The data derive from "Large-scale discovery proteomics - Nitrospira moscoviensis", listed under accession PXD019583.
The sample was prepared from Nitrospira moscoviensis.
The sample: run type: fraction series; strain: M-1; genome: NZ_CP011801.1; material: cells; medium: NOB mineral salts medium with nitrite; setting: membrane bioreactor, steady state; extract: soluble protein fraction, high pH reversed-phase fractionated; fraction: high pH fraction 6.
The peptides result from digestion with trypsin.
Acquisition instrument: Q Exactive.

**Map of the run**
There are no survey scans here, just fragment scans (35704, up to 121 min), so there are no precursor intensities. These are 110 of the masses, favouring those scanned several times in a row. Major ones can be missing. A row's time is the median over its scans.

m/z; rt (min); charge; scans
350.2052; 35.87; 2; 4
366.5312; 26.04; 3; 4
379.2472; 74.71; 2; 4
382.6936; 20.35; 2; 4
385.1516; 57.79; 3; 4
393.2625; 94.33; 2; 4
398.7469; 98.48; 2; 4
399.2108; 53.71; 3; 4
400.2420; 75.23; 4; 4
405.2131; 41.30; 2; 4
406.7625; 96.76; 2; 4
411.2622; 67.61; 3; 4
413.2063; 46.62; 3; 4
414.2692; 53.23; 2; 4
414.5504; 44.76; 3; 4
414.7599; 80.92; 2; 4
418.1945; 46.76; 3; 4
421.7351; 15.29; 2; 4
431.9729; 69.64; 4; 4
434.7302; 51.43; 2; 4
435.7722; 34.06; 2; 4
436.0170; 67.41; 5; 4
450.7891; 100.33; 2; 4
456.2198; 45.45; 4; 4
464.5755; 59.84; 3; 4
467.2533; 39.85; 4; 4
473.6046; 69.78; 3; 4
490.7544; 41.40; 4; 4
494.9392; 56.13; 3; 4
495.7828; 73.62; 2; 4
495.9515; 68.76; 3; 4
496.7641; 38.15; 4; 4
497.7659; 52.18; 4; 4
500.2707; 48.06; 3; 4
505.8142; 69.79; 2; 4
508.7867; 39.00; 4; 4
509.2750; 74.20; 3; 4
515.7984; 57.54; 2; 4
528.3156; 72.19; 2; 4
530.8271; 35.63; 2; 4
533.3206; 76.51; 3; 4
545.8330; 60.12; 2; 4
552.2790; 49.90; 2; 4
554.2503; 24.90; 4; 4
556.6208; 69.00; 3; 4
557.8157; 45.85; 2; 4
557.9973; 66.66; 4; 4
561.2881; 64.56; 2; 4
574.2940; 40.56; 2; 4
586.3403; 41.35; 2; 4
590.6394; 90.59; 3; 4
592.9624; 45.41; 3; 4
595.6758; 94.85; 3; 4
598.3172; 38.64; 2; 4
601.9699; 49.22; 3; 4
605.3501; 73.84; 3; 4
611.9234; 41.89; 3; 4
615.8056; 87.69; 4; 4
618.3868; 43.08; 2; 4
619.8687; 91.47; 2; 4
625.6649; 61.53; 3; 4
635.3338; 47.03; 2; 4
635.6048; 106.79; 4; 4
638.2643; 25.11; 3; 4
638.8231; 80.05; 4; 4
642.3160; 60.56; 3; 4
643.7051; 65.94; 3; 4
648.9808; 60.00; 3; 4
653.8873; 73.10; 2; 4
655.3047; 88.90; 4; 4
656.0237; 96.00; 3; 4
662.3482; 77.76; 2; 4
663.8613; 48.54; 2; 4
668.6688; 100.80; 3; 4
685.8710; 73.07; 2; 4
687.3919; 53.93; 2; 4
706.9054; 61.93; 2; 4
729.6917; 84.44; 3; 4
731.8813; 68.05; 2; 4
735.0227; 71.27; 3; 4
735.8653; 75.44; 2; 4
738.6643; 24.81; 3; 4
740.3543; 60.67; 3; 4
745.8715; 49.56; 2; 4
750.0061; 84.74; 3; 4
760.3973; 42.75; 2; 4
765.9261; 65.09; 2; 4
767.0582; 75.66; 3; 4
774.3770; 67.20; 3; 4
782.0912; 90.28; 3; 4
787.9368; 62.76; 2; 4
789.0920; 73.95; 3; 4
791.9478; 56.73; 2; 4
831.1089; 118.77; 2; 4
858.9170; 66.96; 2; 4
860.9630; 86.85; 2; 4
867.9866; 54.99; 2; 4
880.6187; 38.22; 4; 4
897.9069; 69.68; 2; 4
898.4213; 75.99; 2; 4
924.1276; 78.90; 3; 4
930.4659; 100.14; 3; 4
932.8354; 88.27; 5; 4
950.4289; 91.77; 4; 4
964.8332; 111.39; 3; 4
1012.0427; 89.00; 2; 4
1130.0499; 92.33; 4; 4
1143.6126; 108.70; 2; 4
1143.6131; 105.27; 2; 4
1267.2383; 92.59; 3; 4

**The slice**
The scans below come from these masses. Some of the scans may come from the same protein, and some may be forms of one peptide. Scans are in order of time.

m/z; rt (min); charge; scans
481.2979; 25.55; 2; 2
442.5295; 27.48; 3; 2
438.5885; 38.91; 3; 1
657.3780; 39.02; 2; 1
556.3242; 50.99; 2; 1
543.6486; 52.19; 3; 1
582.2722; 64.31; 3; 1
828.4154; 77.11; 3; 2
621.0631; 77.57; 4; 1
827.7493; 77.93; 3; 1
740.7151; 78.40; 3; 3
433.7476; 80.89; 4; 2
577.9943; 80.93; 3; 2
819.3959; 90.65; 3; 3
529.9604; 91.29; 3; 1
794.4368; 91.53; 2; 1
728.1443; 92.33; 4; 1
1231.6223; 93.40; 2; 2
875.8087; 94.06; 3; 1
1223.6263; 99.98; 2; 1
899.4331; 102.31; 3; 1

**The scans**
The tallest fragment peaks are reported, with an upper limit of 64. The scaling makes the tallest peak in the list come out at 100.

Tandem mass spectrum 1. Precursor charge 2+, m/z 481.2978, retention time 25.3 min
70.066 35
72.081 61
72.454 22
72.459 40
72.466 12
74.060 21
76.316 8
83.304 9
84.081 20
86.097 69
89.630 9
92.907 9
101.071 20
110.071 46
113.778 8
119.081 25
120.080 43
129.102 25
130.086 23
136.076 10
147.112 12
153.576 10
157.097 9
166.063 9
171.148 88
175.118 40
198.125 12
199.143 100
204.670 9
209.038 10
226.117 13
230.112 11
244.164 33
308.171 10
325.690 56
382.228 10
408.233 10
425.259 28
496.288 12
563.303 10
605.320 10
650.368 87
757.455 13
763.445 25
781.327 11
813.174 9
Best candidate: VVLPQHLR
Confidence: 0.95
Lower-ranked matches: none
Fragment matches:
70.066 35 immonium P
72.081 61 immonium V
72.454 22 ?
72.459 40 ?
72.466 12 ?
74.060 21 ?
76.316 8 ?
83.304 9 ?
84.081 20 ?
86.097 69 immonium L/I
89.630 9 ?
92.907 9 ?
101.071 20 immonium Q
110.071 46 immonium H
113.778 8 ?
119.081 25 ?
120.080 43 ?
129.102 25 ?
130.086 23 ?
136.076 10 ?
147.112 12 ?
153.576 10 ?
157.097 9 ?
166.063 9 ?
171.148 88 a2
175.118 40 y1
198.125 12 ?
199.143 100 b2
204.670 9 ?
209.038 10 ?
226.117 13 internal-PQ
230.112 11 ?
244.164 33 ?
308.171 10 ?
325.690 56 y5 2+
382.228 10 y6 2+
408.233 10 y3-NH3
425.259 28 y3
496.288 12 ?
563.303 10 ?
605.320 10 ?
650.368 87 y5
757.455 13 ?
763.445 25 y6
781.327 11 ?
813.174 9 ?

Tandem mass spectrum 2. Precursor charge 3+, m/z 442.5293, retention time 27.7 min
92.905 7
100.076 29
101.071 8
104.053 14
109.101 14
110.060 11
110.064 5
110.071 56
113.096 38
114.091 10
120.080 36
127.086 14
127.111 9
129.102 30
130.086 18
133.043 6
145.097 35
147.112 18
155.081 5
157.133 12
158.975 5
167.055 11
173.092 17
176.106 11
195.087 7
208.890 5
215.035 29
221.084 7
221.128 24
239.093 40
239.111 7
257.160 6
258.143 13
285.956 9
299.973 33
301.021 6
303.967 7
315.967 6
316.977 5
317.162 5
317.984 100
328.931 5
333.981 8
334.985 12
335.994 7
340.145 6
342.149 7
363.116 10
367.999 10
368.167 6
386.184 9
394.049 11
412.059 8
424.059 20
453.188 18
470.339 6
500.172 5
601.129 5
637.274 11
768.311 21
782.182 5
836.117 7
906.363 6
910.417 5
Best candidate: ATFTHMAC[Carbamidomethyl]MQK
Confidence: 0.99
Lower-ranked matches: none
Fragment matches:
92.905 7 ?
100.076 29 ?
101.071 8 immonium Q
104.053 14 immonium M
109.101 14 ?
110.060 11 ?
110.064 5 ?
110.071 56 immonium H
113.096 38 ?
114.091 10 ?
120.080 36 immonium F
127.086 14 ?
127.111 9 ?
129.102 30 y1-H2O
130.086 18 y1-NH3
133.043 6 immonium C(cam)
145.097 35 a2
147.112 18 y1
155.081 5 b2-H2O
157.133 12 ?
158.975 5 ?
167.055 11 ?
173.092 17 b2
176.106 11 ?
195.087 7 ?
208.890 5 ?
215.035 29 ?
221.084 7 ?
221.128 24 ?
239.093 40 ?
239.111 7 ?
257.160 6 y2-H2O
258.143 13 y2-NH3
285.956 9 ?
299.973 33 ?
301.021 6 ?
303.967 7 ?
315.967 6 ?
316.977 5 ?
317.162 5 ?
317.984 100 ?
328.931 5 ?
333.981 8 ?
334.985 12 ?
335.994 7 ?
340.145 6 ?
342.149 7 ?
363.116 10 ?
367.999 10 ?
368.167 6 ?
386.184 9 ?
394.049 11 ?
412.059 8 ?
424.059 20 ?
453.188 18 y7 2+
470.339 6 ?
500.172 5 internal-HMAC[Carbamidomethyl]
601.129 5 ?
637.274 11 y5
768.311 21 y6
782.182 5 ?
836.117 7 ?
906.363 6 ?
910.417 5 ?

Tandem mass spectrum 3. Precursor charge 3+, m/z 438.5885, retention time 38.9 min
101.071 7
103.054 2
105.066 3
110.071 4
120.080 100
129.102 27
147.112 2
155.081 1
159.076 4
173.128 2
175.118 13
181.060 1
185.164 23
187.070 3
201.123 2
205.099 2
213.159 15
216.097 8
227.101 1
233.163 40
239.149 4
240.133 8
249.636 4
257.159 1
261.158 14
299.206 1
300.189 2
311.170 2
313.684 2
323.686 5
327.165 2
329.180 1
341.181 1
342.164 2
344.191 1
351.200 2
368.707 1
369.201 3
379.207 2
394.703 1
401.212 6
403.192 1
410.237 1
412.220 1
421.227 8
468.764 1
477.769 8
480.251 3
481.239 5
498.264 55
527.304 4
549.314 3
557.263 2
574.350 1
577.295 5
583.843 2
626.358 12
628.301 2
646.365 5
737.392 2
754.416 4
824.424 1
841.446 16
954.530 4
Best candidate: FLVLSQKPPER
Confidence: 0.99
Lower-ranked matches: none
Fragment matches:
101.071 7 immonium Q
103.054 2 ?
105.066 3 ?
110.071 4 ?
120.080 100 immonium F
129.102 27 ?
147.112 2 ?
155.081 1 ?
159.076 4 ?
173.128 2 internal-LS-CO
175.118 13 y1
181.060 1 ?
185.164 23 internal-LV-CO
187.070 3 ?
201.123 2 internal-LS
205.099 2 ?
213.159 15 internal-LV
216.097 8 internal-SQ
227.101 1 internal-PE
233.163 40 a2
239.149 4 ?
240.133 8 ?
249.636 4 y4 2+
257.159 1 internal-QK
261.158 14 b2
299.206 1 ?
300.189 2 internal-VLS
311.170 2 internal-LSQ-H2O
313.684 2 y5 2+
323.686 5 ?
327.165 2 ?
329.180 1 internal-LSQ
341.181 1 ?
342.164 2 ?
344.191 1 internal-SQK
351.200 2 ?
368.707 1 y6-H2O 2+
369.201 3 y6-NH3 2+
379.207 2 ?
394.703 1 ?
401.212 6 y3
403.192 1 ?
410.237 1 ?
412.220 1 y7-H2O 2+
421.227 8 y7 2+
468.764 1 y8-H2O 2+
477.769 8 y8 2+
480.251 3 y4-H2O
481.239 5 y4-NH3
498.264 55 y4
527.304 4 y9 2+
549.314 3 ?
557.263 2 ?
574.350 1 ?
577.295 5 ?
583.843 2 y10 2+
626.358 12 y5
628.301 2 ?
646.365 5 ?
737.392 2 y6-NH3
754.416 4 y6
824.424 1 y7-NH3
841.446 16 y7
954.530 4 y8

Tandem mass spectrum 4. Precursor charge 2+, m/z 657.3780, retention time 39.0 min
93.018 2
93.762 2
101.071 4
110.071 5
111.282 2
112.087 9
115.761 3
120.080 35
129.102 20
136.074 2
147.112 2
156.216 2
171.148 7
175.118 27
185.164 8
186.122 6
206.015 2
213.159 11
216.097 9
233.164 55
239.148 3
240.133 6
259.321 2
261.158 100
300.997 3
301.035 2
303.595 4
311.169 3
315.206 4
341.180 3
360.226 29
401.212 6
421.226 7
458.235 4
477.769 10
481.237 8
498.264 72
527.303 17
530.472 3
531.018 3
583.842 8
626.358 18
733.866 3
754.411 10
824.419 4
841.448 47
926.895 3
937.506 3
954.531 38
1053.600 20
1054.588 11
The same neutral mass as scan 3, at another charge and at about the same time. Recurring here: that scan's y5, y6, y7, y7 2+, y8, y8 2+, y9 2+ and y10 2+.
Best candidate: FLVLSQKPPER
Confidence: 0.99
Lower-ranked matches: none
Fragment matches:
93.018 2 ?
93.762 2 ?
101.071 4 immonium Q
110.071 5 ?
111.282 2 ?
112.087 9 immonium R-NH3
115.761 3 ?
120.080 35 immonium F
129.102 20 ?
136.074 2 ?
147.112 2 ?
156.216 2 ?
171.148 7 ?
175.118 27 y1
185.164 8 internal-LV-CO
186.122 6 ?
206.015 2 ?
213.159 11 internal-LV
216.097 9 internal-SQ
233.164 55 a2
239.148 3 ?
240.133 6 ?
259.321 2 ?
261.158 100 b2
300.997 3 ?
301.035 2 ?
303.595 4 ?
311.169 3 ?
315.206 4 ?
341.180 3 ?
360.226 29 b3
401.212 6 y3
421.226 7 y7 2+
458.235 4 ?
477.769 10 y8 2+
481.237 8 y4-NH3
498.264 72 y4
527.303 17 y9 2+
530.472 3 ?
531.018 3 ?
583.842 8 y10 2+
626.358 18 y5
733.866 3 ?
754.411 10 y6
824.419 4 y7-NH3
841.448 47 y7
926.895 3 ?
937.506 3 y8-NH3
954.531 38 y8
1053.600 20 y9
1054.588 11 ?

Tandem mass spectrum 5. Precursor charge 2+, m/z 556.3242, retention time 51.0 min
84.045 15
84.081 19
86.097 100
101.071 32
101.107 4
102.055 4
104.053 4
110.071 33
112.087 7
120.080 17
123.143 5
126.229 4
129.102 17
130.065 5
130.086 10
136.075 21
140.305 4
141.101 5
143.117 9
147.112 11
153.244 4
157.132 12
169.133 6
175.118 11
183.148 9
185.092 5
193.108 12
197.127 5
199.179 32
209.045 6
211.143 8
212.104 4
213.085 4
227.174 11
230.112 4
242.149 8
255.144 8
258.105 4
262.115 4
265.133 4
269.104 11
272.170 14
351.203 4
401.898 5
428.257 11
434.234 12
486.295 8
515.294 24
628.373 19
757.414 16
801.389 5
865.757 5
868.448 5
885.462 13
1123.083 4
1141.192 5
Best candidate: LLQELSGVPR
Confidence: 0.99
Lower-ranked matches: none
Fragment matches:
84.045 15 immonium E-H2O
84.081 19 ?
86.097 100 immonium L/I
101.071 32 immonium Q
101.107 4 ?
102.055 4 immonium E
104.053 4 ?
110.071 33 ?
112.087 7 immonium R-NH3
120.080 17 ?
123.143 5 ?
126.229 4 ?
129.102 17 ?
130.065 5 ?
130.086 10 ?
136.075 21 ?
140.305 4 ?
141.101 5 ?
143.117 9 ?
147.112 11 ?
153.244 4 ?
157.132 12 ?
169.133 6 internal-VP-CO
175.118 11 y1
183.148 9 ?
185.092 5 ?
193.108 12 ?
197.127 5 internal-VP
199.179 32 a2
209.045 6 ?
211.143 8 ?
212.104 4 ?
213.085 4 ?
227.174 11 b2
230.112 4 internal-QE-CO
242.149 8 internal-LQ
255.144 8 y2-NH3
258.105 4 internal-QE
262.115 4 ?
265.133 4 ?
269.104 11 ?
272.170 14 y2
351.203 4 ?
401.898 5 ?
428.257 11 y4
434.234 12 y8-H2O 2+
486.295 8 ?
515.294 24 y5
628.373 19 y6
757.414 16 y7
801.389 5 ?
865.757 5 ?
868.448 5 y8-NH3
885.462 13 y8
1123.083 4 ?
1141.192 5 ?

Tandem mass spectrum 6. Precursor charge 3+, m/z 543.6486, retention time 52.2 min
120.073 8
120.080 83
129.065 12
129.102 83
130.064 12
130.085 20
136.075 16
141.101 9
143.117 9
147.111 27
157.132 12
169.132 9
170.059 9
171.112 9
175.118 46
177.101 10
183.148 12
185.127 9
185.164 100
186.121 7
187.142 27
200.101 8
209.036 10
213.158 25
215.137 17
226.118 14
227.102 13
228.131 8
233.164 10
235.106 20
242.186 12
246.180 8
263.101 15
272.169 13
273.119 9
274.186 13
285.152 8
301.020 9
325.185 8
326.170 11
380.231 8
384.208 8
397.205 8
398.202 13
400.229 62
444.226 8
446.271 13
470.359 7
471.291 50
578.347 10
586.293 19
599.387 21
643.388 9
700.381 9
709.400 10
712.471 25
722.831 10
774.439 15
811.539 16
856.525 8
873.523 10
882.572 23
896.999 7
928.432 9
Best candidate: VLFDSGQAVIKPAGVK
Confidence: 0.99
Lower-ranked matches: none
Fragment matches:
120.073 8 ?
120.080 83 immonium F
129.065 12 ?
129.102 83 y1-H2O
130.064 12 ?
130.085 20 y1-NH3
136.075 16 ?
141.101 9 ?
143.117 9 ?
147.111 27 y1
157.132 12 ?
169.132 9 ?
170.059 9 ?
171.112 9 ?
175.118 46 ?
177.101 10 ?
183.148 12 ?
185.127 9 ?
185.164 100 a2
186.121 7 ?
187.142 27 ?
200.101 8 ?
209.036 10 ?
213.158 25 b2
215.137 17 ?
226.118 14 internal-PAG
227.102 13 ?
228.131 8 internal-AGV
233.164 10 ?
235.106 20 ?
242.186 12 ?
246.180 8 y2
263.101 15 ?
272.169 13 ?
273.119 9 internal-SGQ
274.186 13 ?
285.152 8 ?
301.020 9 ?
325.185 8 internal-PAGV
326.170 11 ?
380.231 8 ?
384.208 8 ?
397.205 8 ?
398.202 13 ?
400.229 62 ?
444.226 8 ?
446.271 13 ?
470.359 7 ?
471.291 50 y5
578.347 10 ?
586.293 19 ?
599.387 21 y6
643.388 9 ?
700.381 9 y14-NH3 2+
709.400 10 ?
712.471 25 y7
722.831 10 ?
774.439 15 ?
811.539 16 y8
856.525 8 ?
873.523 10 ?
882.572 23 y9
896.999 7 ?
928.432 9 ?

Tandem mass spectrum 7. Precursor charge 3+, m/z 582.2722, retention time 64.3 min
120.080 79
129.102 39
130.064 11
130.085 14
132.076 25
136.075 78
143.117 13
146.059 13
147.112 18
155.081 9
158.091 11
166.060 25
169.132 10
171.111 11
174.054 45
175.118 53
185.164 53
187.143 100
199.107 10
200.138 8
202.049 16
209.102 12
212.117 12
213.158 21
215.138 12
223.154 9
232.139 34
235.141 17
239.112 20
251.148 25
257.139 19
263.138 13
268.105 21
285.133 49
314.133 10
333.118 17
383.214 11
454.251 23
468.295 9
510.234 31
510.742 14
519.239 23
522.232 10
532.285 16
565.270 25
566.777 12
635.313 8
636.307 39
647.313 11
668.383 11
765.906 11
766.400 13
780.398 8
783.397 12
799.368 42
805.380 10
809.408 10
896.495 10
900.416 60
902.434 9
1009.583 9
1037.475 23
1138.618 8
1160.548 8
Best candidate: NW[Dioxidation]YVIHTYAGFEGR
Confidence: 0.90
Lower-ranked matches: none
Fragment matches:
120.080 79 immonium F
129.102 39 ?
130.064 11 ?
130.085 14 ?
132.076 25 ?
136.075 78 immonium Y
143.117 13 ?
146.059 13 ?
147.112 18 ?
155.081 9 ?
158.091 11 y1-NH3
166.060 25 ?
169.132 10 ?
171.111 11 ?
174.054 45 ?
175.118 53 y1
185.164 53 ?
187.143 100 ?
199.107 10 ?
200.138 8 ?
202.049 16 ?
209.102 12 ?
212.117 12 ?
213.158 21 ?
215.138 12 ?
223.154 9 ?
232.139 34 y2
235.141 17 ?
239.112 20 ?
251.148 25 ?
257.139 19 ?
263.138 13 ?
268.105 21 ?
285.133 49 ?
314.133 10 ?
333.118 17 b2
383.214 11 ?
454.251 23 ?
468.295 9 ?
510.234 31 y9-H2O 2+
510.742 14 ?
519.239 23 y9 2+
522.232 10 ?
532.285 16 ?
565.270 25 y5
566.777 12 y10-H2O 2+
635.313 8 ?
636.307 39 y6
647.313 11 ?
668.383 11 ?
765.906 11 ?
766.400 13 ?
780.398 8 ?
783.397 12 ?
799.368 42 y7
805.380 10 ?
809.408 10 ?
896.495 10 ?
900.416 60 y8
902.434 9 ?
1009.583 9 ?
1037.475 23 y9
1138.618 8 ?
1160.548 8 ?

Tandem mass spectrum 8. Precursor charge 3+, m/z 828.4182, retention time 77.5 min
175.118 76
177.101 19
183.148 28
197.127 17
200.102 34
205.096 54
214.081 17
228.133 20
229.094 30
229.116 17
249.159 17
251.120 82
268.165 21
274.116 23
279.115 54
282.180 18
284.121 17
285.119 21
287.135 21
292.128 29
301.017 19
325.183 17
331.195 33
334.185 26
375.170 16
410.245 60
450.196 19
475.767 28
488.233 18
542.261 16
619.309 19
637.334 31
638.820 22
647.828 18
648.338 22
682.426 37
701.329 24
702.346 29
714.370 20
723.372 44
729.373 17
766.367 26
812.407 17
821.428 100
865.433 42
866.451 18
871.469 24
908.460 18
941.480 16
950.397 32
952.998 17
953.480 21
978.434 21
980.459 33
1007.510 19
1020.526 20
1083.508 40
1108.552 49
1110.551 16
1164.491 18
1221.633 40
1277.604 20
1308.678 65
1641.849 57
Best candidate: FGSSAQYVPVHSIKDVFSEVER as its M+2 isotope
Confidence: 0.99
Lower-ranked matches: none
Fragment matches:
175.118 76 y1
177.101 19 a2
183.148 28 ?
197.127 17 internal-VP
200.102 34 internal-AQ
205.096 54 b2
214.081 17 ?
228.133 20 ?
229.094 30 ?
229.116 17 internal-EV
249.159 17 ?
251.120 82 ?
268.165 21 ?
274.116 23 b3-H2O
279.115 54 ?
282.180 18 ?
284.121 17 ?
285.119 21 ?
287.135 21 y2-NH3
292.128 29 b3
301.017 19 ?
325.183 17 ?
331.195 33 ?
334.185 26 internal-PVH
375.170 16 y6-NH3 2+
410.245 60 ?
450.196 19 b5
475.767 28 ?
488.233 18 ?
542.261 16 ?
619.309 19 y5
637.334 31 ?
638.820 22 ?
647.828 18 ?
648.338 22 ?
682.426 37 ?
701.329 24 ?
702.346 29 ?
714.370 20 y12-H2O 2+
723.372 44 y12 2+
729.373 17 ?
766.367 26 y6
812.407 17 ?
821.428 100 y14 2+
865.433 42 y7
866.451 18 ?
871.469 24 ?
908.460 18 ?
941.480 16 ?
950.397 32 ?
952.998 17 ?
953.480 21 ?
978.434 21 ?
980.459 33 y8
1007.510 19 y17-H2O 2+
1020.526 20 ?
1083.508 40 ?
1108.552 49 y9
1110.551 16 ?
1164.491 18 ?
1221.633 40 y10
1277.604 20 ?
1308.678 65 y11
1641.849 57 y14

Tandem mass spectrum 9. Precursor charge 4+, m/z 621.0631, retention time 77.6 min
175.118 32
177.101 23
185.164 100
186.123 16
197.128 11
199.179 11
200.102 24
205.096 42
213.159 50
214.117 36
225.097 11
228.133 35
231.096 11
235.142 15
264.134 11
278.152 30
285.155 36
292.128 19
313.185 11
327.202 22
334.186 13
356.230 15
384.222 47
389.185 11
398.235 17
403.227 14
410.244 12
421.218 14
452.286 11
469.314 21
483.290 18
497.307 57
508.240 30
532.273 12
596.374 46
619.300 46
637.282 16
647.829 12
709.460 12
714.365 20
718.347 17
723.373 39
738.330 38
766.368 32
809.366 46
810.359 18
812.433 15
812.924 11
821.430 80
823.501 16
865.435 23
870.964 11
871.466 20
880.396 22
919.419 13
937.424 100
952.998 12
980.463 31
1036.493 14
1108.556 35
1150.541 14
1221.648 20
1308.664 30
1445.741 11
Best candidate: FGSSAQYVPVHSIKDVFSEVER
Confidence: 0.99
Lower-ranked matches: none
Fragment matches:
175.118 32 y1
177.101 23 a2
185.164 100 ?
186.123 16 ?
197.128 11 internal-VP
199.179 11 ?
200.102 24 internal-AQ
205.096 42 b2
213.159 50 ?
214.117 36 ?
225.097 11 internal-HS
228.133 35 ?
231.096 11 ?
235.142 15 ?
264.134 11 a3
278.152 30 ?
285.155 36 ?
292.128 19 b3
313.185 11 ?
327.202 22 ?
334.186 13 internal-PVH
356.230 15 ?
384.222 47 ?
389.185 11 ?
398.235 17 ?
403.227 14 y3
410.244 12 ?
421.218 14 internal-PVHS
452.286 11 ?
469.314 21 ?
483.290 18 ?
497.307 57 ?
508.240 30 ?
532.273 12 y4
596.374 46 ?
619.300 46 y5
637.282 16 ?
647.829 12 ?
709.460 12 ?
714.365 20 y12-H2O 2+
718.347 17 ?
723.373 39 y12 2+
738.330 38 ?
766.368 32 y6
809.366 46 ?
810.359 18 ?
812.433 15 y14-H2O 2+
812.924 11 y14-NH3 2+
821.430 80 y14 2+
823.501 16 ?
865.435 23 y7
870.964 11 y15 2+
871.466 20 y15 2+ isotope
880.396 22 ?
919.419 13 b9-H2O
937.424 100 ?
952.998 12 ?
980.463 31 y8
1036.493 14 b10
1108.556 35 y9
1150.541 14 ?
1221.648 20 y10
1308.664 30 y11
1445.741 11 y12
Likely co-fragmented peptide: IVGGVAVINVGAATETEMK/3 at m/z 620.33, with b2 213.159, y2 278.152, b4 327.202, b6 497.307, y4 508.240, b7 596.374, y5 637.282, b8 709.460, y6 738.330, y7 809.366, b9 823.501, y9 937.424, y11 1150.541

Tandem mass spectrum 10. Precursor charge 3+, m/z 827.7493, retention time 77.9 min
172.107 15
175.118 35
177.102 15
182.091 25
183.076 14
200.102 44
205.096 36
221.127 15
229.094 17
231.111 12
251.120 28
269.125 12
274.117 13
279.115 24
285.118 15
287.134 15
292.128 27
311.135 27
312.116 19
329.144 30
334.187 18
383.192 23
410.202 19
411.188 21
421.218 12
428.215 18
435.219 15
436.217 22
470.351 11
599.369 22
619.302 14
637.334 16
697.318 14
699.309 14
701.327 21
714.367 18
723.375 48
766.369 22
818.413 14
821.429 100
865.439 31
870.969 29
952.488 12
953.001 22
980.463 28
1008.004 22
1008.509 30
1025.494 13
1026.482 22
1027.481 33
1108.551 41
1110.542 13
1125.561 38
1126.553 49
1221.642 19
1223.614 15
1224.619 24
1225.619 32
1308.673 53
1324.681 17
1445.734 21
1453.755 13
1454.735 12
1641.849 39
The same neutral mass as scan 9, in a different charge state and at about the same time. Recurring here: scan 9's y8, y9, y10, y11, y12, y12 2+, y14 2+ and y15 2+.
Best candidate: FGSSAQYVPVHSIKDVFSEVER
Confidence: 0.99
Lower-ranked matches: none
Fragment matches:
172.107 15 internal-AQ-CO
175.118 35 y1
177.102 15 a2
182.091 25 ?
183.076 14 ?
200.102 44 internal-AQ
205.096 36 b2
221.127 15 ?
229.094 17 ?
231.111 12 ?
251.120 28 ?
269.125 12 ?
274.117 13 b3-H2O
279.115 24 ?
285.118 15 ?
287.134 15 y2-NH3
292.128 27 b3
311.135 27 ?
312.116 19 ?
329.144 30 ?
334.187 18 internal-PVH
383.192 23 ?
410.202 19 ?
411.188 21 ?
421.218 12 internal-PVHS
428.215 18 ?
435.219 15 ?
436.217 22 ?
470.351 11 ?
599.369 22 ?
619.302 14 y5
637.334 16 ?
697.318 14 ?
699.309 14 ?
701.327 21 ?
714.367 18 y12-H2O 2+
723.375 48 y12 2+
766.369 22 y6
818.413 14 ?
821.429 100 y14 2+
865.439 31 y7
870.969 29 y15 2+
952.488 12 y16 2+
953.001 22 ?
980.463 28 y8
1008.004 22 y17-NH3 2+
1008.509 30 y17-NH3 2+ isotope
1025.494 13 ?
1026.482 22 ?
1027.481 33 ?
1108.551 41 y9
1110.542 13 ?
1125.561 38 ?
1126.553 49 ?
1221.642 19 y10
1223.614 15 ?
1224.619 24 ?
1225.619 32 ?
1308.673 53 y11
1324.681 17 ?
1445.734 21 y12
1453.755 13 ?
1454.735 12 ?
1641.849 39 y14

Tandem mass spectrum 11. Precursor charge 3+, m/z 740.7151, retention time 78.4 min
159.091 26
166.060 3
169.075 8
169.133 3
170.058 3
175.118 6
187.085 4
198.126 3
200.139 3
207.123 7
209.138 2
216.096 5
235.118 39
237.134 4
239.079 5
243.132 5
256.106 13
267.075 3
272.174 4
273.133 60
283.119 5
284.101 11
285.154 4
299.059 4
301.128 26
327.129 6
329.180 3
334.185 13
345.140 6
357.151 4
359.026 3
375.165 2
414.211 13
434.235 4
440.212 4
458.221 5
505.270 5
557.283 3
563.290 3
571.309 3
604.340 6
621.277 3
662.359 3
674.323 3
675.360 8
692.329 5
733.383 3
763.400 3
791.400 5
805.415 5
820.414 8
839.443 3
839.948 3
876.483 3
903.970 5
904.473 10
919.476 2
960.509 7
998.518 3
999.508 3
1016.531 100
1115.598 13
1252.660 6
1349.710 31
Best candidate: NWLETNLPHVPVSEVASTAR
Confidence: 0.99
Lower-ranked matches: none
Fragment matches:
159.091 26 immonium W
166.060 3 ?
169.075 8 ?
169.133 3 ?
170.058 3 ?
175.118 6 y1
187.085 4 ?
198.126 3 ?
200.139 3 ?
207.123 7 internal-PH-CO
209.138 2 internal-HV-CO
216.096 5 internal-TN
235.118 39 internal-PH
237.134 4 internal-HV
239.079 5 ?
243.132 5 internal-LE
256.106 13 ?
267.075 3 ?
272.174 4 ?
273.133 60 a2
283.119 5 b2-H2O
284.101 11 b2-NH3
285.154 4 ?
299.059 4 ?
301.128 26 b2
327.129 6 internal-ETN-H2O
329.180 3 internal-TNL
334.185 13 internal-PHV
345.140 6 internal-ETN
357.151 4 ?
359.026 3 ?
375.165 2 ?
414.211 13 b3
434.235 4 y4
440.212 4 ?
458.221 5 internal-LETN
505.270 5 y5
557.283 3 ?
563.290 3 ?
571.309 3 ?
604.340 6 y6
621.277 3 ?
662.359 3 ?
674.323 3 ?
675.360 8 y13 2+
692.329 5 ?
733.383 3 y7
763.400 3 ?
791.400 5 ?
805.415 5 ?
820.414 8 y8
839.443 3 y16 2+
839.948 3 y16 2+ isotope
876.483 3 ?
903.970 5 y17 2+
904.473 10 y17 2+ isotope
919.476 2 y9
960.509 7 y18 2+
998.518 3 y10-H2O
999.508 3 y10-NH3
1016.531 100 y10
1115.598 13 y11
1252.660 6 y12
1349.710 31 y13

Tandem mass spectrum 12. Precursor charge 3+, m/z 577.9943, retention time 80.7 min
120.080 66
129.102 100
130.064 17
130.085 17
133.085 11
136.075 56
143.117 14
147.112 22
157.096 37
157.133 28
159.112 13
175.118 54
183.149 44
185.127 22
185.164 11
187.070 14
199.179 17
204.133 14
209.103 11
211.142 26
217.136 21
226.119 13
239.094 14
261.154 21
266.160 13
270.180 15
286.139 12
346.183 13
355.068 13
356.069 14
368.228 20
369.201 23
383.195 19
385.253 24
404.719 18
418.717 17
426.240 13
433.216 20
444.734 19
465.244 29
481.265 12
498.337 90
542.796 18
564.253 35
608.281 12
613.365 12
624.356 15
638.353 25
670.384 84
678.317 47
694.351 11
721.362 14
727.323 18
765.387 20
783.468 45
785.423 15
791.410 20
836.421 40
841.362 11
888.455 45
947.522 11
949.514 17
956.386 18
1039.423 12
Best candidate: HKGEELAALLGDLPIR
Confidence: 0.98
Lower-ranked matches: none
Fragment matches:
120.080 66 ?
129.102 100 ?
130.064 17 ?
130.085 17 ?
133.085 11 ?
136.075 56 ?
143.117 14 ?
147.112 22 ?
157.096 37 ?
157.133 28 ?
159.112 13 ?
175.118 54 y1
183.149 44 ?
185.127 22 ?
185.164 11 ?
187.070 14 ?
199.179 17 ?
204.133 14 ?
209.103 11 ?
211.142 26 ?
217.136 21 ?
226.119 13 ?
239.094 14 ?
261.154 21 ?
266.160 13 b2
270.180 15 ?
286.139 12 internal-LGD
346.183 13 ?
355.068 13 ?
356.069 14 ?
368.228 20 y3-NH3
369.201 23 ?
383.195 19 b7 2+
385.253 24 y3
404.719 18 ?
418.717 17 b8 2+
426.240 13 ?
433.216 20 ?
444.734 19 ?
465.244 29 ?
481.265 12 ?
498.337 90 y4
542.796 18 ?
564.253 35 ?
608.281 12 ?
613.365 12 y5
624.356 15 ?
638.353 25 ?
670.384 84 y6
678.317 47 ?
694.351 11 b6
721.362 14 ?
727.323 18 ?
765.387 20 b7
783.468 45 y7
785.423 15 ?
791.410 20 ?
836.421 40 b8
841.362 11 ?
888.455 45 ?
947.522 11 ?
949.514 17 b9
956.386 18 ?
1039.423 12 ?
Likely co-fragmented peptide: RFEMYNDTVLGFNK/3 at m/z 578.61, with y1 147.112, y2 261.154, b3 433.216, y4 465.244, b4 564.253, b5 727.323, b6 841.362, b7 956.386

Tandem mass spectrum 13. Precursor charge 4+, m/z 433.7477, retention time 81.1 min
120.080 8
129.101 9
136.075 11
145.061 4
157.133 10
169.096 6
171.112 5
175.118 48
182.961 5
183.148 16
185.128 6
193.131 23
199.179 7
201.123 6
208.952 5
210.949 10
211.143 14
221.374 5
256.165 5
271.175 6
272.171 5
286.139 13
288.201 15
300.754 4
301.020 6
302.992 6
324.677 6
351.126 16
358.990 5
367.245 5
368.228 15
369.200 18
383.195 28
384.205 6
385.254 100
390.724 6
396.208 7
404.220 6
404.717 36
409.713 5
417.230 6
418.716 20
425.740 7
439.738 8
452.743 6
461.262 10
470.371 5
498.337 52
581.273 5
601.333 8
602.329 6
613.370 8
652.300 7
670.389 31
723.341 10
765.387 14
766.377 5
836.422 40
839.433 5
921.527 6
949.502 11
The same neutral mass as scan 12, at another charge and at about the same time. The peaks in common include scan 12's b8, b8 2+, b9, y1, y3, y4, y5 and y6.
Best candidate: HKGEELAALLGDLPIR
Confidence: 0.99
Lower-ranked matches: none
Fragment matches:
120.080 8 ?
129.101 9 ?
136.075 11 ?
145.061 4 ?
157.133 10 internal-LA-CO
169.096 6 ?
171.112 5 internal-LG
175.118 48 y1
182.961 5 ?
183.148 16 internal-LP-CO
185.128 6 internal-LA
193.131 23 y3 2+
199.179 7 ?
201.123 6 ?
208.952 5 ?
210.949 10 ?
211.143 14 internal-LP
221.374 5 ?
256.165 5 internal-LAA
271.175 6 y2-NH3
272.171 5 ?
286.139 13 internal-LGD
288.201 15 y2
300.754 4 ?
301.020 6 ?
302.992 6 ?
324.677 6 ?
351.126 16 ?
358.990 5 ?
367.245 5 y3-H2O
368.228 15 y3-NH3
369.200 18 ?
383.195 28 b7 2+
384.205 6 ?
385.254 100 y3
390.724 6 ?
396.208 7 ?
404.220 6 ?
404.717 36 ?
409.713 5 b8-H2O 2+
417.230 6 ?
418.716 20 b8 2+
425.740 7 ?
439.738 8 ?
452.743 6 ?
461.262 10 ?
470.371 5 ?
498.337 52 y4
581.273 5 b5
601.333 8 ?
602.329 6 ?
613.370 8 y5
652.300 7 ?
670.389 31 y6
723.341 10 ?
765.387 14 b7
766.377 5 ?
836.422 40 b8
839.433 5 ?
921.527 6 ?
949.502 11 b9

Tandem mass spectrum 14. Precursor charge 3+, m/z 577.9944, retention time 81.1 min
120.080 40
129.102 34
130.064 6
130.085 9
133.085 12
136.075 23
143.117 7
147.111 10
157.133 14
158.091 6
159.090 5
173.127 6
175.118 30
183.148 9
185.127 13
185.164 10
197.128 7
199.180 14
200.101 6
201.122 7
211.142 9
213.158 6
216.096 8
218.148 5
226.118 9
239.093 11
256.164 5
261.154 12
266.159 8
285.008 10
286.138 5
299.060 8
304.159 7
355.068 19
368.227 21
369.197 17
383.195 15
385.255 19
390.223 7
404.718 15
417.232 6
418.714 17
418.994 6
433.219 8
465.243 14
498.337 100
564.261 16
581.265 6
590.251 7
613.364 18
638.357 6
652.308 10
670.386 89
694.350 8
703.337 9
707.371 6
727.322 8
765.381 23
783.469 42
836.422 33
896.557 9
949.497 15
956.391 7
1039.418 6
Same precursor as scan 12 and at about the same time. Shared peaks include scan 12's b8 2+, b9, y1, y3, y4, y5, y6 and y7.
Best candidate: HKGEELAALLGDLPIR
Confidence: 0.99
Lower-ranked matches: none
Fragment matches:
120.080 40 ?
129.102 34 ?
130.064 6 ?
130.085 9 ?
133.085 12 ?
136.075 23 ?
143.117 7 ?
147.111 10 ?
157.133 14 internal-LA-CO
158.091 6 y1-NH3
159.090 5 ?
173.127 6 ?
175.118 30 y1
183.148 9 internal-LP-CO
185.127 13 internal-LA
185.164 10 ?
197.128 7 ?
199.180 14 ?
200.101 6 ?
201.122 7 ?
211.142 9 internal-LP
213.158 6 ?
216.096 8 ?
218.148 5 ?
226.118 9 ?
239.093 11 ?
256.164 5 internal-LAA
261.154 12 ?
266.159 8 b2
285.008 10 ?
286.138 5 internal-LGD
299.060 8 ?
304.159 7 ?
355.068 19 ?
368.227 21 y3-NH3
369.197 17 ?
383.195 15 b7 2+
385.255 19 y3
390.223 7 ?
404.718 15 ?
417.232 6 ?
418.714 17 b8 2+
418.994 6 ?
433.219 8 ?
465.243 14 ?
498.337 100 y4
564.261 16 ?
581.265 6 b5
590.251 7 ?
613.364 18 y5
638.357 6 ?
652.308 10 ?
670.386 89 y6
694.350 8 b6
703.337 9 ?
707.371 6 ?
727.322 8 ?
765.381 23 b7
783.469 42 y7
836.422 33 b8
896.557 9 y8
949.497 15 b9
956.391 7 ?
1039.418 6 ?
Likely co-fragmented peptide: RFEMYNDTVLGFNK/3 at m/z 578.61, with y1 147.111, y2 261.154, b3 433.219, y4 465.243, b4 564.261, b5 727.322, b7 956.391

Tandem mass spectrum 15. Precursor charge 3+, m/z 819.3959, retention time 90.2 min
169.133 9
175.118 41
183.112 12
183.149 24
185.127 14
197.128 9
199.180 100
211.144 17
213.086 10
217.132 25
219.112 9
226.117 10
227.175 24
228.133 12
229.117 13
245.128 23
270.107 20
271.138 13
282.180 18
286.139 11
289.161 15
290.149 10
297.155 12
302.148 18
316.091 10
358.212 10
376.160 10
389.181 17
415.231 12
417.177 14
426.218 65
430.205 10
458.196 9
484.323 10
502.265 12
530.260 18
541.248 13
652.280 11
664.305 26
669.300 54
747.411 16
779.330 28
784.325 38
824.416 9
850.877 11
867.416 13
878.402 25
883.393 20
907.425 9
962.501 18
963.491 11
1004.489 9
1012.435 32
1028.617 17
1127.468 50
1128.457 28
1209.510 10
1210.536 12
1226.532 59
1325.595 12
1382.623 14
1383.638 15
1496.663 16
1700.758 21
Best candidate: IIDGPFLGFNGVVDEVDQDHNR
Confidence: 0.99
Lower-ranked matches: none
Fragment matches:
169.133 9 ?
175.118 41 y1
183.112 12 ?
183.149 24 ?
185.127 14 ?
197.128 9 ?
199.180 100 a2
211.144 17 ?
213.086 10 ?
217.132 25 internal-PF-CO
219.112 9 ?
226.117 10 ?
227.175 24 b2
228.133 12 ?
229.117 13 internal-ID
245.128 23 internal-PF
270.107 20 internal-DGP
271.138 13 internal-NGV
282.180 18 ?
286.139 11 internal-IDG
289.161 15 y2
290.149 10 ?
297.155 12 ?
302.148 18 internal-GPF
316.091 10 ?
358.212 10 internal-PFL
376.160 10 internal-GFNG
389.181 17 ?
415.231 12 internal-GPFL
417.177 14 internal-DGPF
426.218 65 y3
430.205 10 ?
458.196 9 ?
484.323 10 ?
502.265 12 ?
530.260 18 ?
541.248 13 y4
652.280 11 y5-NH3
664.305 26 ?
669.300 54 y5
747.411 16 ?
779.330 28 ?
784.325 38 y6
824.416 9 ?
850.877 11 y15 2+
867.416 13 ?
878.402 25 ?
883.393 20 y7
907.425 9 y16 2+
962.501 18 ?
963.491 11 ?
1004.489 9 ?
1012.435 32 y8
1028.617 17 ?
1127.468 50 y9
1128.457 28 ?
1209.510 10 y10-NH3
1210.536 12 ?
1226.532 59 y10
1325.595 12 y11
1382.623 14 y12
1383.638 15 y12 isotope
1496.663 16 y13
1700.758 21 y15

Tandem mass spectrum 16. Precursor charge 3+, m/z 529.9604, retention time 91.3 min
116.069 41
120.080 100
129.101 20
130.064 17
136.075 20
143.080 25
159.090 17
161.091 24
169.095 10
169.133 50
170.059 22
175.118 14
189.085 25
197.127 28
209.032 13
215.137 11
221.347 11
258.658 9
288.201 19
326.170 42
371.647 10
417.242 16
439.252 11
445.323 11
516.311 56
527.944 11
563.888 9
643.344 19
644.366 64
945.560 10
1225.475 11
Best candidate: STPVELGFLQVERI
Confidence: 0.90
Lower-ranked matches: none
Fragment matches:
116.069 41 ?
120.080 100 immonium F
129.101 20 ?
130.064 17 ?
136.075 20 ?
143.080 25 ?
159.090 17 ?
161.091 24 a2
169.095 10 ?
169.133 50 internal-PV-CO
170.059 22 ?
175.118 14 ?
189.085 25 b2
197.127 28 internal-PV
209.032 13 ?
215.137 11 ?
221.347 11 ?
258.658 9 y4 2+
288.201 19 y2
326.170 42 internal-PVE
371.647 10 ?
417.242 16 y3
439.252 11 internal-PVEL
445.323 11 ?
516.311 56 y4
527.944 11 ?
563.888 9 ?
643.344 19 internal-PVELGF
644.366 64 y5
945.560 10 ?
1225.475 11 ?

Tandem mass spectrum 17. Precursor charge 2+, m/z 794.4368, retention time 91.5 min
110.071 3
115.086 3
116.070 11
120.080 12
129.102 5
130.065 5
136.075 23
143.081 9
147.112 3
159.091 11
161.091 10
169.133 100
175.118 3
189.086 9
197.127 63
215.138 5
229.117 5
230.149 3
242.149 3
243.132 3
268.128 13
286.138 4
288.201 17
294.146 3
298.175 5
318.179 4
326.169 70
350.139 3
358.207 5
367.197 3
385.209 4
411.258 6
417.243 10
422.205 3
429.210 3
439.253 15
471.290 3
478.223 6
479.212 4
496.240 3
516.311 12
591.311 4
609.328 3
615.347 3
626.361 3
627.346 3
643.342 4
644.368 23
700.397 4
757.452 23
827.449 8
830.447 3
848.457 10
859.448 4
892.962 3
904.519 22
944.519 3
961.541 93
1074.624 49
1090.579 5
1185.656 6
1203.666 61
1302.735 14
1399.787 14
Same neutral mass as scan 16, at another charge and at about the same time. Recurring here: that scan's b2, y2, y3, y4 and y5.
Best candidate: STPVELGFLQVERI
Confidence: 0.99
Lower-ranked matches: none
Fragment matches:
110.071 3 ?
115.086 3 ?
116.070 11 ?
120.080 12 immonium F
129.102 5 ?
130.065 5 ?
136.075 23 ?
143.081 9 ?
147.112 3 ?
159.091 11 ?
161.091 10 a2
169.133 100 internal-PV-CO
175.118 3 ?
189.086 9 b2
197.127 63 internal-PV
215.138 5 internal-EL-CO
229.117 5 internal-VE
230.149 3 ?
242.149 3 internal-LQ
243.132 3 internal-EL
268.128 13 b3-H2O
286.138 4 b3
288.201 17 y2
294.146 3 ?
298.175 5 internal-TPV
318.179 4 internal-LGF
326.169 70 internal-PVE
350.139 3 ?
358.207 5 ?
367.197 3 b4-H2O
385.209 4 b4
411.258 6 ?
417.243 10 y3
422.205 3 ?
429.210 3 ?
439.253 15 internal-PVEL
471.290 3 ?
478.223 6 ?
479.212 4 ?
496.240 3 b5-H2O
516.311 12 y4
591.311 4 ?
609.328 3 ?
615.347 3 ?
626.361 3 y5-H2O
627.346 3 y5-NH3
643.342 4 internal-PVELGF
644.368 23 y5
700.397 4 y12 2+
757.452 23 y6
827.449 8 ?
830.447 3 ?
848.457 10 ?
859.448 4 ?
892.962 3 ?
904.519 22 y7
944.519 3 ?
961.541 93 y8
1074.624 49 y9
1090.579 5 ?
1185.656 6 y10-H2O
1203.666 61 y10
1302.735 14 y11
1399.787 14 y12

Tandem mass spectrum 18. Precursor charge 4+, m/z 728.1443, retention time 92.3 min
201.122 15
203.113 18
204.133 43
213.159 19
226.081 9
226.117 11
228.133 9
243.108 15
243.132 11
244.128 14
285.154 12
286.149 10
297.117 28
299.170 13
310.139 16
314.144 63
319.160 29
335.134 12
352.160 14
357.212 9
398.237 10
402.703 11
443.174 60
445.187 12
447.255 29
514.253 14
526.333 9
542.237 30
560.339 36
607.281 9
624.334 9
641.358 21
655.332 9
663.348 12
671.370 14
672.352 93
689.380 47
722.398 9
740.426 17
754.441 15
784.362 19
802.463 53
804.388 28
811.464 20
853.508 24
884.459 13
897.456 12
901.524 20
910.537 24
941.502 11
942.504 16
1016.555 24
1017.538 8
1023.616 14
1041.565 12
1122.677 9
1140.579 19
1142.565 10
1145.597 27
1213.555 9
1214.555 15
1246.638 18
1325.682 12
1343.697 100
Best candidate: ANQMGLVDKLGQVLVPTEDVIEIKDGK
Confidence: 0.99
Lower-ranked matches: none
Fragment matches:
201.122 15 ?
203.113 18 ?
204.133 43 y2
213.159 19 internal-LV
226.081 9 ?
226.117 11 ?
228.133 9 internal-QV
243.108 15 internal-NQ
243.132 11 internal-IE
244.128 14 internal-DK
285.154 12 internal-GQV
286.149 10 a3
297.117 28 b3-NH3
299.170 13 internal-LGQ
310.139 16 ?
314.144 63 b3
319.160 29 y3
335.134 12 ?
352.160 14 ?
357.212 9 internal-DKL
398.237 10 internal-LGQV
402.703 11 ?
443.174 60 internal-PTED
445.187 12 b4
447.255 29 y4
514.253 14 ?
526.333 9 ?
542.237 30 ?
560.339 36 y5
607.281 9 ?
624.334 9 ?
641.358 21 ?
655.332 9 ?
663.348 12 y12-H2O 2+
671.370 14 y6-H2O
672.352 93 y12 2+
689.380 47 y6
722.398 9 ?
740.426 17 ?
754.441 15 ?
784.362 19 ?
802.463 53 y7
804.388 28 ?
811.464 20 ?
853.508 24 ?
884.459 13 ?
897.456 12 ?
901.524 20 y8
910.537 24 ?
941.502 11 ?
942.504 16 ?
1016.555 24 y9
1017.538 8 ?
1023.616 14 ?
1041.565 12 ?
1122.677 9 ?
1140.579 19 ?
1142.565 10 ?
1145.597 27 y10
1213.555 9 ?
1214.555 15 ?
1246.638 18 y11
1325.682 12 y12-H2O
1343.697 100 y12

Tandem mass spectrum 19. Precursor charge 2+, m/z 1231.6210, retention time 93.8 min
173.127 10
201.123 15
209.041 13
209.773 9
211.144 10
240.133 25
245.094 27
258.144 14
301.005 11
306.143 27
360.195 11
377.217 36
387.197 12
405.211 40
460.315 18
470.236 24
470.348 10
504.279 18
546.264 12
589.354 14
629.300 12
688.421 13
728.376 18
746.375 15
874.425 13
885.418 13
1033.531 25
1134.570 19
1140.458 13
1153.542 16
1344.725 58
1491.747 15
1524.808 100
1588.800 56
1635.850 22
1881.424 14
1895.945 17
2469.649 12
Best candidate: VTGFVGGGAQPM[Oxidation]PLTSEEVESLLK
Confidence: 0.99
Lower-ranked matches: none
Fragment matches:
173.127 10 a2
201.123 15 b2
209.041 13 ?
209.773 9 ?
211.144 10 internal-PL
240.133 25 b3-H2O
245.094 27 internal-PM[Oxidation]
258.144 14 b3
301.005 11 ?
306.143 27 internal-TGF
360.195 11 ?
377.217 36 a4
387.197 12 b4-H2O
405.211 40 b4
460.315 18 y4
470.236 24 ?
470.348 10 ?
504.279 18 b5
546.264 12 ?
589.354 14 y5
629.300 12 ?
688.421 13 y6
728.376 18 b9-H2O
746.375 15 b9
874.425 13 b10
885.418 13 ?
1033.531 25 y9
1134.570 19 y10
1140.458 13 ?
1153.542 16 ?
1344.725 58 y12
1491.747 15 y13
1524.808 100 y14-CH4SO
1588.800 56 y14
1635.850 22 ?
1881.424 14 ?
1895.945 17 ?
2469.649 12 ?

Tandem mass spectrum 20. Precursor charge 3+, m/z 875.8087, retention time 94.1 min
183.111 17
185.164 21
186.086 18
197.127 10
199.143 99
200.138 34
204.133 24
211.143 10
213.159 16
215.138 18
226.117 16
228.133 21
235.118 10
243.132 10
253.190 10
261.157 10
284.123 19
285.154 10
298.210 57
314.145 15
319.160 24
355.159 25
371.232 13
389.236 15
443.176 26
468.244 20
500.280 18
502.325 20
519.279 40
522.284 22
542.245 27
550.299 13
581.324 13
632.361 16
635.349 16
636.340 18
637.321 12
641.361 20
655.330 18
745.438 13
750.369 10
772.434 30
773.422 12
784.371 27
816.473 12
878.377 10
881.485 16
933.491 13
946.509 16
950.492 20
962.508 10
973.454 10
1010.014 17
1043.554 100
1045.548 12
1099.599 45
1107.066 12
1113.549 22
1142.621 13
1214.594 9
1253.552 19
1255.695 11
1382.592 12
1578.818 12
Best candidate: ANQM[Oxidation]GLVDKLGQVLVPTEDVIEIK
Confidence: 0.90
Lower-ranked matches: none
Fragment matches:
183.111 17 ?
185.164 21 ?
186.086 18 b2
197.127 10 ?
199.143 99 ?
200.138 34 ?
204.133 24 ?
211.143 10 ?
213.159 16 ?
215.138 18 ?
226.117 16 ?
228.133 21 ?
235.118 10 ?
243.132 10 ?
253.190 10 ?
261.157 10 ?
284.123 19 ?
285.154 10 internal-GQV
298.210 57 ?
314.145 15 b3
319.160 24 ?
355.159 25 ?
371.232 13 y3-H2O
389.236 15 y3
443.176 26 b4-H2O
468.244 20 ?
500.280 18 ?
502.325 20 y4
519.279 40 ?
522.284 22 y9 2+
542.245 27 internal-PTEDV
550.299 13 ?
581.324 13 ?
632.361 16 ?
635.349 16 ?
636.340 18 ?
637.321 12 ?
641.361 20 ?
655.330 18 internal-PTEDVI
745.438 13 ?
750.369 10 ?
772.434 30 ?
773.422 12 ?
784.371 27 ?
816.473 12 ?
878.377 10 ?
881.485 16 ?
933.491 13 ?
946.509 16 y8
950.492 20 ?
962.508 10 ?
973.454 10 b9
1010.014 17 ?
1043.554 100 y9
1045.548 12 ?
1099.599 45 ?
1107.066 12 ?
1113.549 22 ?
1142.621 13 y10
1214.594 9 ?
1253.552 19 ?
1255.695 11 y11
1382.592 12 ?
1578.818 12 ?
Likely co-fragmented peptide: VVVLPLTSHVDSLYPGEALITVDGK/3 at m/z 874.81, with b2 199.143, y2 204.133, b3 298.210, y3 319.160, y6 632.361, y7 745.438, y8 816.473, y11 1099.599

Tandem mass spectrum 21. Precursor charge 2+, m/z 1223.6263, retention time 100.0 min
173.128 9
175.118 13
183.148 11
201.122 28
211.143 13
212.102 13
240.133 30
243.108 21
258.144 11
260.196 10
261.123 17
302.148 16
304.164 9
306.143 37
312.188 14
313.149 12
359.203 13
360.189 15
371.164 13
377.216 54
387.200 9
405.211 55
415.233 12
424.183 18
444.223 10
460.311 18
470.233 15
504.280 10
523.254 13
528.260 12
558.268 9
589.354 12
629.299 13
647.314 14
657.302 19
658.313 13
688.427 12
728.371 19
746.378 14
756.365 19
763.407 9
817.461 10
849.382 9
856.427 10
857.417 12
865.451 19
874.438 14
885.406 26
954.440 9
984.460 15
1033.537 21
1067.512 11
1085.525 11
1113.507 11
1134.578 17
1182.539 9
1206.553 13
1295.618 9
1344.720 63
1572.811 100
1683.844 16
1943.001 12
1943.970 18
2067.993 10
Against scan 19, the neutral mass is about 15.99 Da lighter. The peaks in common include that scan's b9, b10, y4, y5, y6, y9, y10 and y12. Moved by the same mass: scan 19's y14 to 1572.811.
Best candidate: VTGFVGGGAQPMPLTSEEVESLLK
Confidence: 0.99
Lower-ranked matches: none
Fragment matches:
173.128 9 a2
175.118 13 ?
183.148 11 internal-PL-CO
201.122 28 b2
211.143 13 internal-PL
212.102 13 ?
240.133 30 b3-H2O
243.108 21 internal-GGGA
258.144 11 b3
260.196 10 y2
261.123 17 ?
302.148 16 ?
304.164 9 internal-GFV
306.143 37 internal-TGF
312.188 14 internal-PLT
313.149 12 ?
359.203 13 ?
360.189 15 ?
371.164 13 ?
377.216 54 a4
387.200 9 b4-H2O
405.211 55 b4
415.233 12 ?
424.183 18 ?
444.223 10 ?
460.311 18 y4
470.233 15 ?
504.280 10 b5
523.254 13 ?
528.260 12 internal-PLTSE
558.268 9 ?
589.354 12 y5
629.299 13 ?
647.314 14 ?
657.302 19 internal-PLTSEE
658.313 13 ?
688.427 12 y6
728.371 19 b9-H2O
746.378 14 b9
756.365 19 ?
763.407 9 ?
817.461 10 y7
849.382 9 ?
856.427 10 b10-H2O
857.417 12 b10-NH3
865.451 19 ?
874.438 14 b10
885.406 26 ?
954.440 9 ?
984.460 15 ?
1033.537 21 y9
1067.512 11 ?
1085.525 11 ?
1113.507 11 ?
1134.578 17 y10
1182.539 9 ?
1206.553 13 ?
1295.618 9 ?
1344.720 63 y12
1572.811 100 y14
1683.844 16 y15-NH3
1943.001 12 ?
1943.970 18 ?
2067.993 10 ?

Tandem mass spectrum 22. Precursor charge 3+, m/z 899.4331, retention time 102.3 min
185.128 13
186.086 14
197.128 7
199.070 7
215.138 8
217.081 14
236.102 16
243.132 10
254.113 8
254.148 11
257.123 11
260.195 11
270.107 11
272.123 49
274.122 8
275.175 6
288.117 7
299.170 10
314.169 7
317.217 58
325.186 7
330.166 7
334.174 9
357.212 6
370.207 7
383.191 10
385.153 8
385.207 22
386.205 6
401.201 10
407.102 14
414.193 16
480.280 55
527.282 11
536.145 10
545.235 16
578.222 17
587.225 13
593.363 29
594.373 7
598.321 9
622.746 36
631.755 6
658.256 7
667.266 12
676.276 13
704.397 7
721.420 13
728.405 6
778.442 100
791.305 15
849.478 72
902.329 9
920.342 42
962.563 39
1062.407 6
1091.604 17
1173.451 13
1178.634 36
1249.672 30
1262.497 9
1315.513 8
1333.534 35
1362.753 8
Best candidate: AAELC[Carbamidomethyl]MDEPSSAAIASELAGQLYGLK as its M+1 isotope
Confidence: 0.99
Lower-ranked matches: none
Fragment matches:
185.128 13 internal-AI
186.086 14 internal-GQ
197.128 7 ?
199.070 7 internal-SE-H2O
215.138 8 internal-EL-CO
217.081 14 internal-SE
236.102 16 ?
243.132 10 internal-EL
254.113 8 b3-H2O
254.148 11 ?
257.123 11 internal-AGQ
260.195 11 y2
270.107 11 internal-ASE-H2O
272.123 49 b3
274.122 8 internal-LC[Carbamidomethyl]
275.175 6 ?
288.117 7 internal-ASE
299.170 10 internal-GQL
314.169 7 internal-AEL
317.217 58 y3
325.186 7 ?
330.166 7 internal-SEL
334.174 9 internal-LYG
357.212 6 a4
370.207 7 internal-LAGQ
383.191 10 ?
385.153 8 ?
385.207 22 b4
386.205 6 ?
401.201 10 internal-IASE
407.102 14 internal-C[Carbamidomethyl]MD
414.193 16 internal-PSSAA
480.280 55 y4
527.282 11 internal-PSSAAI
536.145 10 internal-C[Carbamidomethyl]MDE
545.235 16 b5
578.222 17 ?
587.225 13 ?
593.363 29 y5
594.373 7 ?
598.321 9 ?
622.746 36 ?
631.755 6 ?
658.256 7 ?
667.266 12 ?
676.276 13 b6
704.397 7 y6-NH3
721.420 13 y6
728.405 6 ?
778.442 100 y7
791.305 15 b7
849.478 72 y8
902.329 9 b8-H2O
920.342 42 b8
962.563 39 y9
1062.407 6 ?
1091.604 17 y10
1173.451 13 b11-H2O
1178.634 36 y11
1249.672 30 y12
1262.497 9 b12
1315.513 8 b13-H2O
1333.534 35 b13
1362.753 8 y13

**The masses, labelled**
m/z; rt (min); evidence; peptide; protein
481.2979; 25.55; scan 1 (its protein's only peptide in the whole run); VVLPQHLR; MoaD/ThiS family protein (A0A0K2G8F9) (rests on one peptide)
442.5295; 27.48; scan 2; ATFTHMAC[Carbamidomethyl]MQK; pheA
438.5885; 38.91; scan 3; FLVLSQKPPER; pheA
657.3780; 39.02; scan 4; FLVLSQKPPER; pheA
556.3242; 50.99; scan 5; LLQELSGVPR; dITP/XTP pyrophosphatase (A0A0K2GDU1)
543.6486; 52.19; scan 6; VLFDSGQAVIKPAGVK; a variant or close relative of OmpA-like domain-containing protein (A0A0K2GD97)
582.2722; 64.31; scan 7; NW[Dioxidation]YVIHTYAGFEGR; nusG
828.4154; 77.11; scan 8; FGSSAQYVPVHSIKDVFSEVER as its M+2 isotope; pheA
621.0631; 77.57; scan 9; FGSSAQYVPVHSIKDVFSEVER; pheA
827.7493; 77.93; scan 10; FGSSAQYVPVHSIKDVFSEVER; pheA
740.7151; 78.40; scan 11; NWLETNLPHVPVSEVASTAR; pheA
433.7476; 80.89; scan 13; HKGEELAALLGDLPIR; dITP/XTP pyrophosphatase (A0A0K2GDU1)
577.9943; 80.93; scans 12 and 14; HKGEELAALLGDLPIR; dITP/XTP pyrophosphatase (A0A0K2GDU1)
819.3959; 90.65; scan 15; IIDGPFLGFNGVVDEVDQDHNR; nusG
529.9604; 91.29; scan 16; STPVELGFLQVERI; nusG
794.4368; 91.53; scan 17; STPVELGFLQVERI; nusG
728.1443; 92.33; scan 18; ANQMGLVDKLGQVLVPTEDVIEIKDGK; nusG
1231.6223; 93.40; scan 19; VTGFVGGGAQPM[Oxidation]PLTSEEVESLLK; nusG
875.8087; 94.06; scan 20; ANQM[Oxidation]GLVDKLGQVLVPTEDVIEIK; nusG
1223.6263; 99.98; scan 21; VTGFVGGGAQPMPLTSEEVESLLK; nusG
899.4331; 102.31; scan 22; AAELC[Carbamidomethyl]MDEPSSAAIASELAGQLYGLK as its M+1 isotope; pheA

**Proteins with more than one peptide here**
- Scans 2, 3, 4, 8, 9, 10, 11 and 22: 5 peptides of Bifunctional chorismate mutase/prephenate dehydratase (pheA, A0A0K2G777). These scans cover residues 99-131, 200-245 and 261-271 of its 358 residues.
- Scans 5, 12, 13 and 14: 2 peptides of dITP/XTP pyrophosphatase (NITMOv2_2362, A0A0K2GDU1). These scans cover residues 12-27 and 103-112 of its 196 residues.
- Scans 7, 15, 16, 17, 18, 19, 20 and 21: 6 peptides of Transcription termination/antitermination protein NusG (nusG, A0A0K2G9J3). These scans cover residues 4-17, 26-52, 87-110, 133-154 and 165-178 of its 178 residues.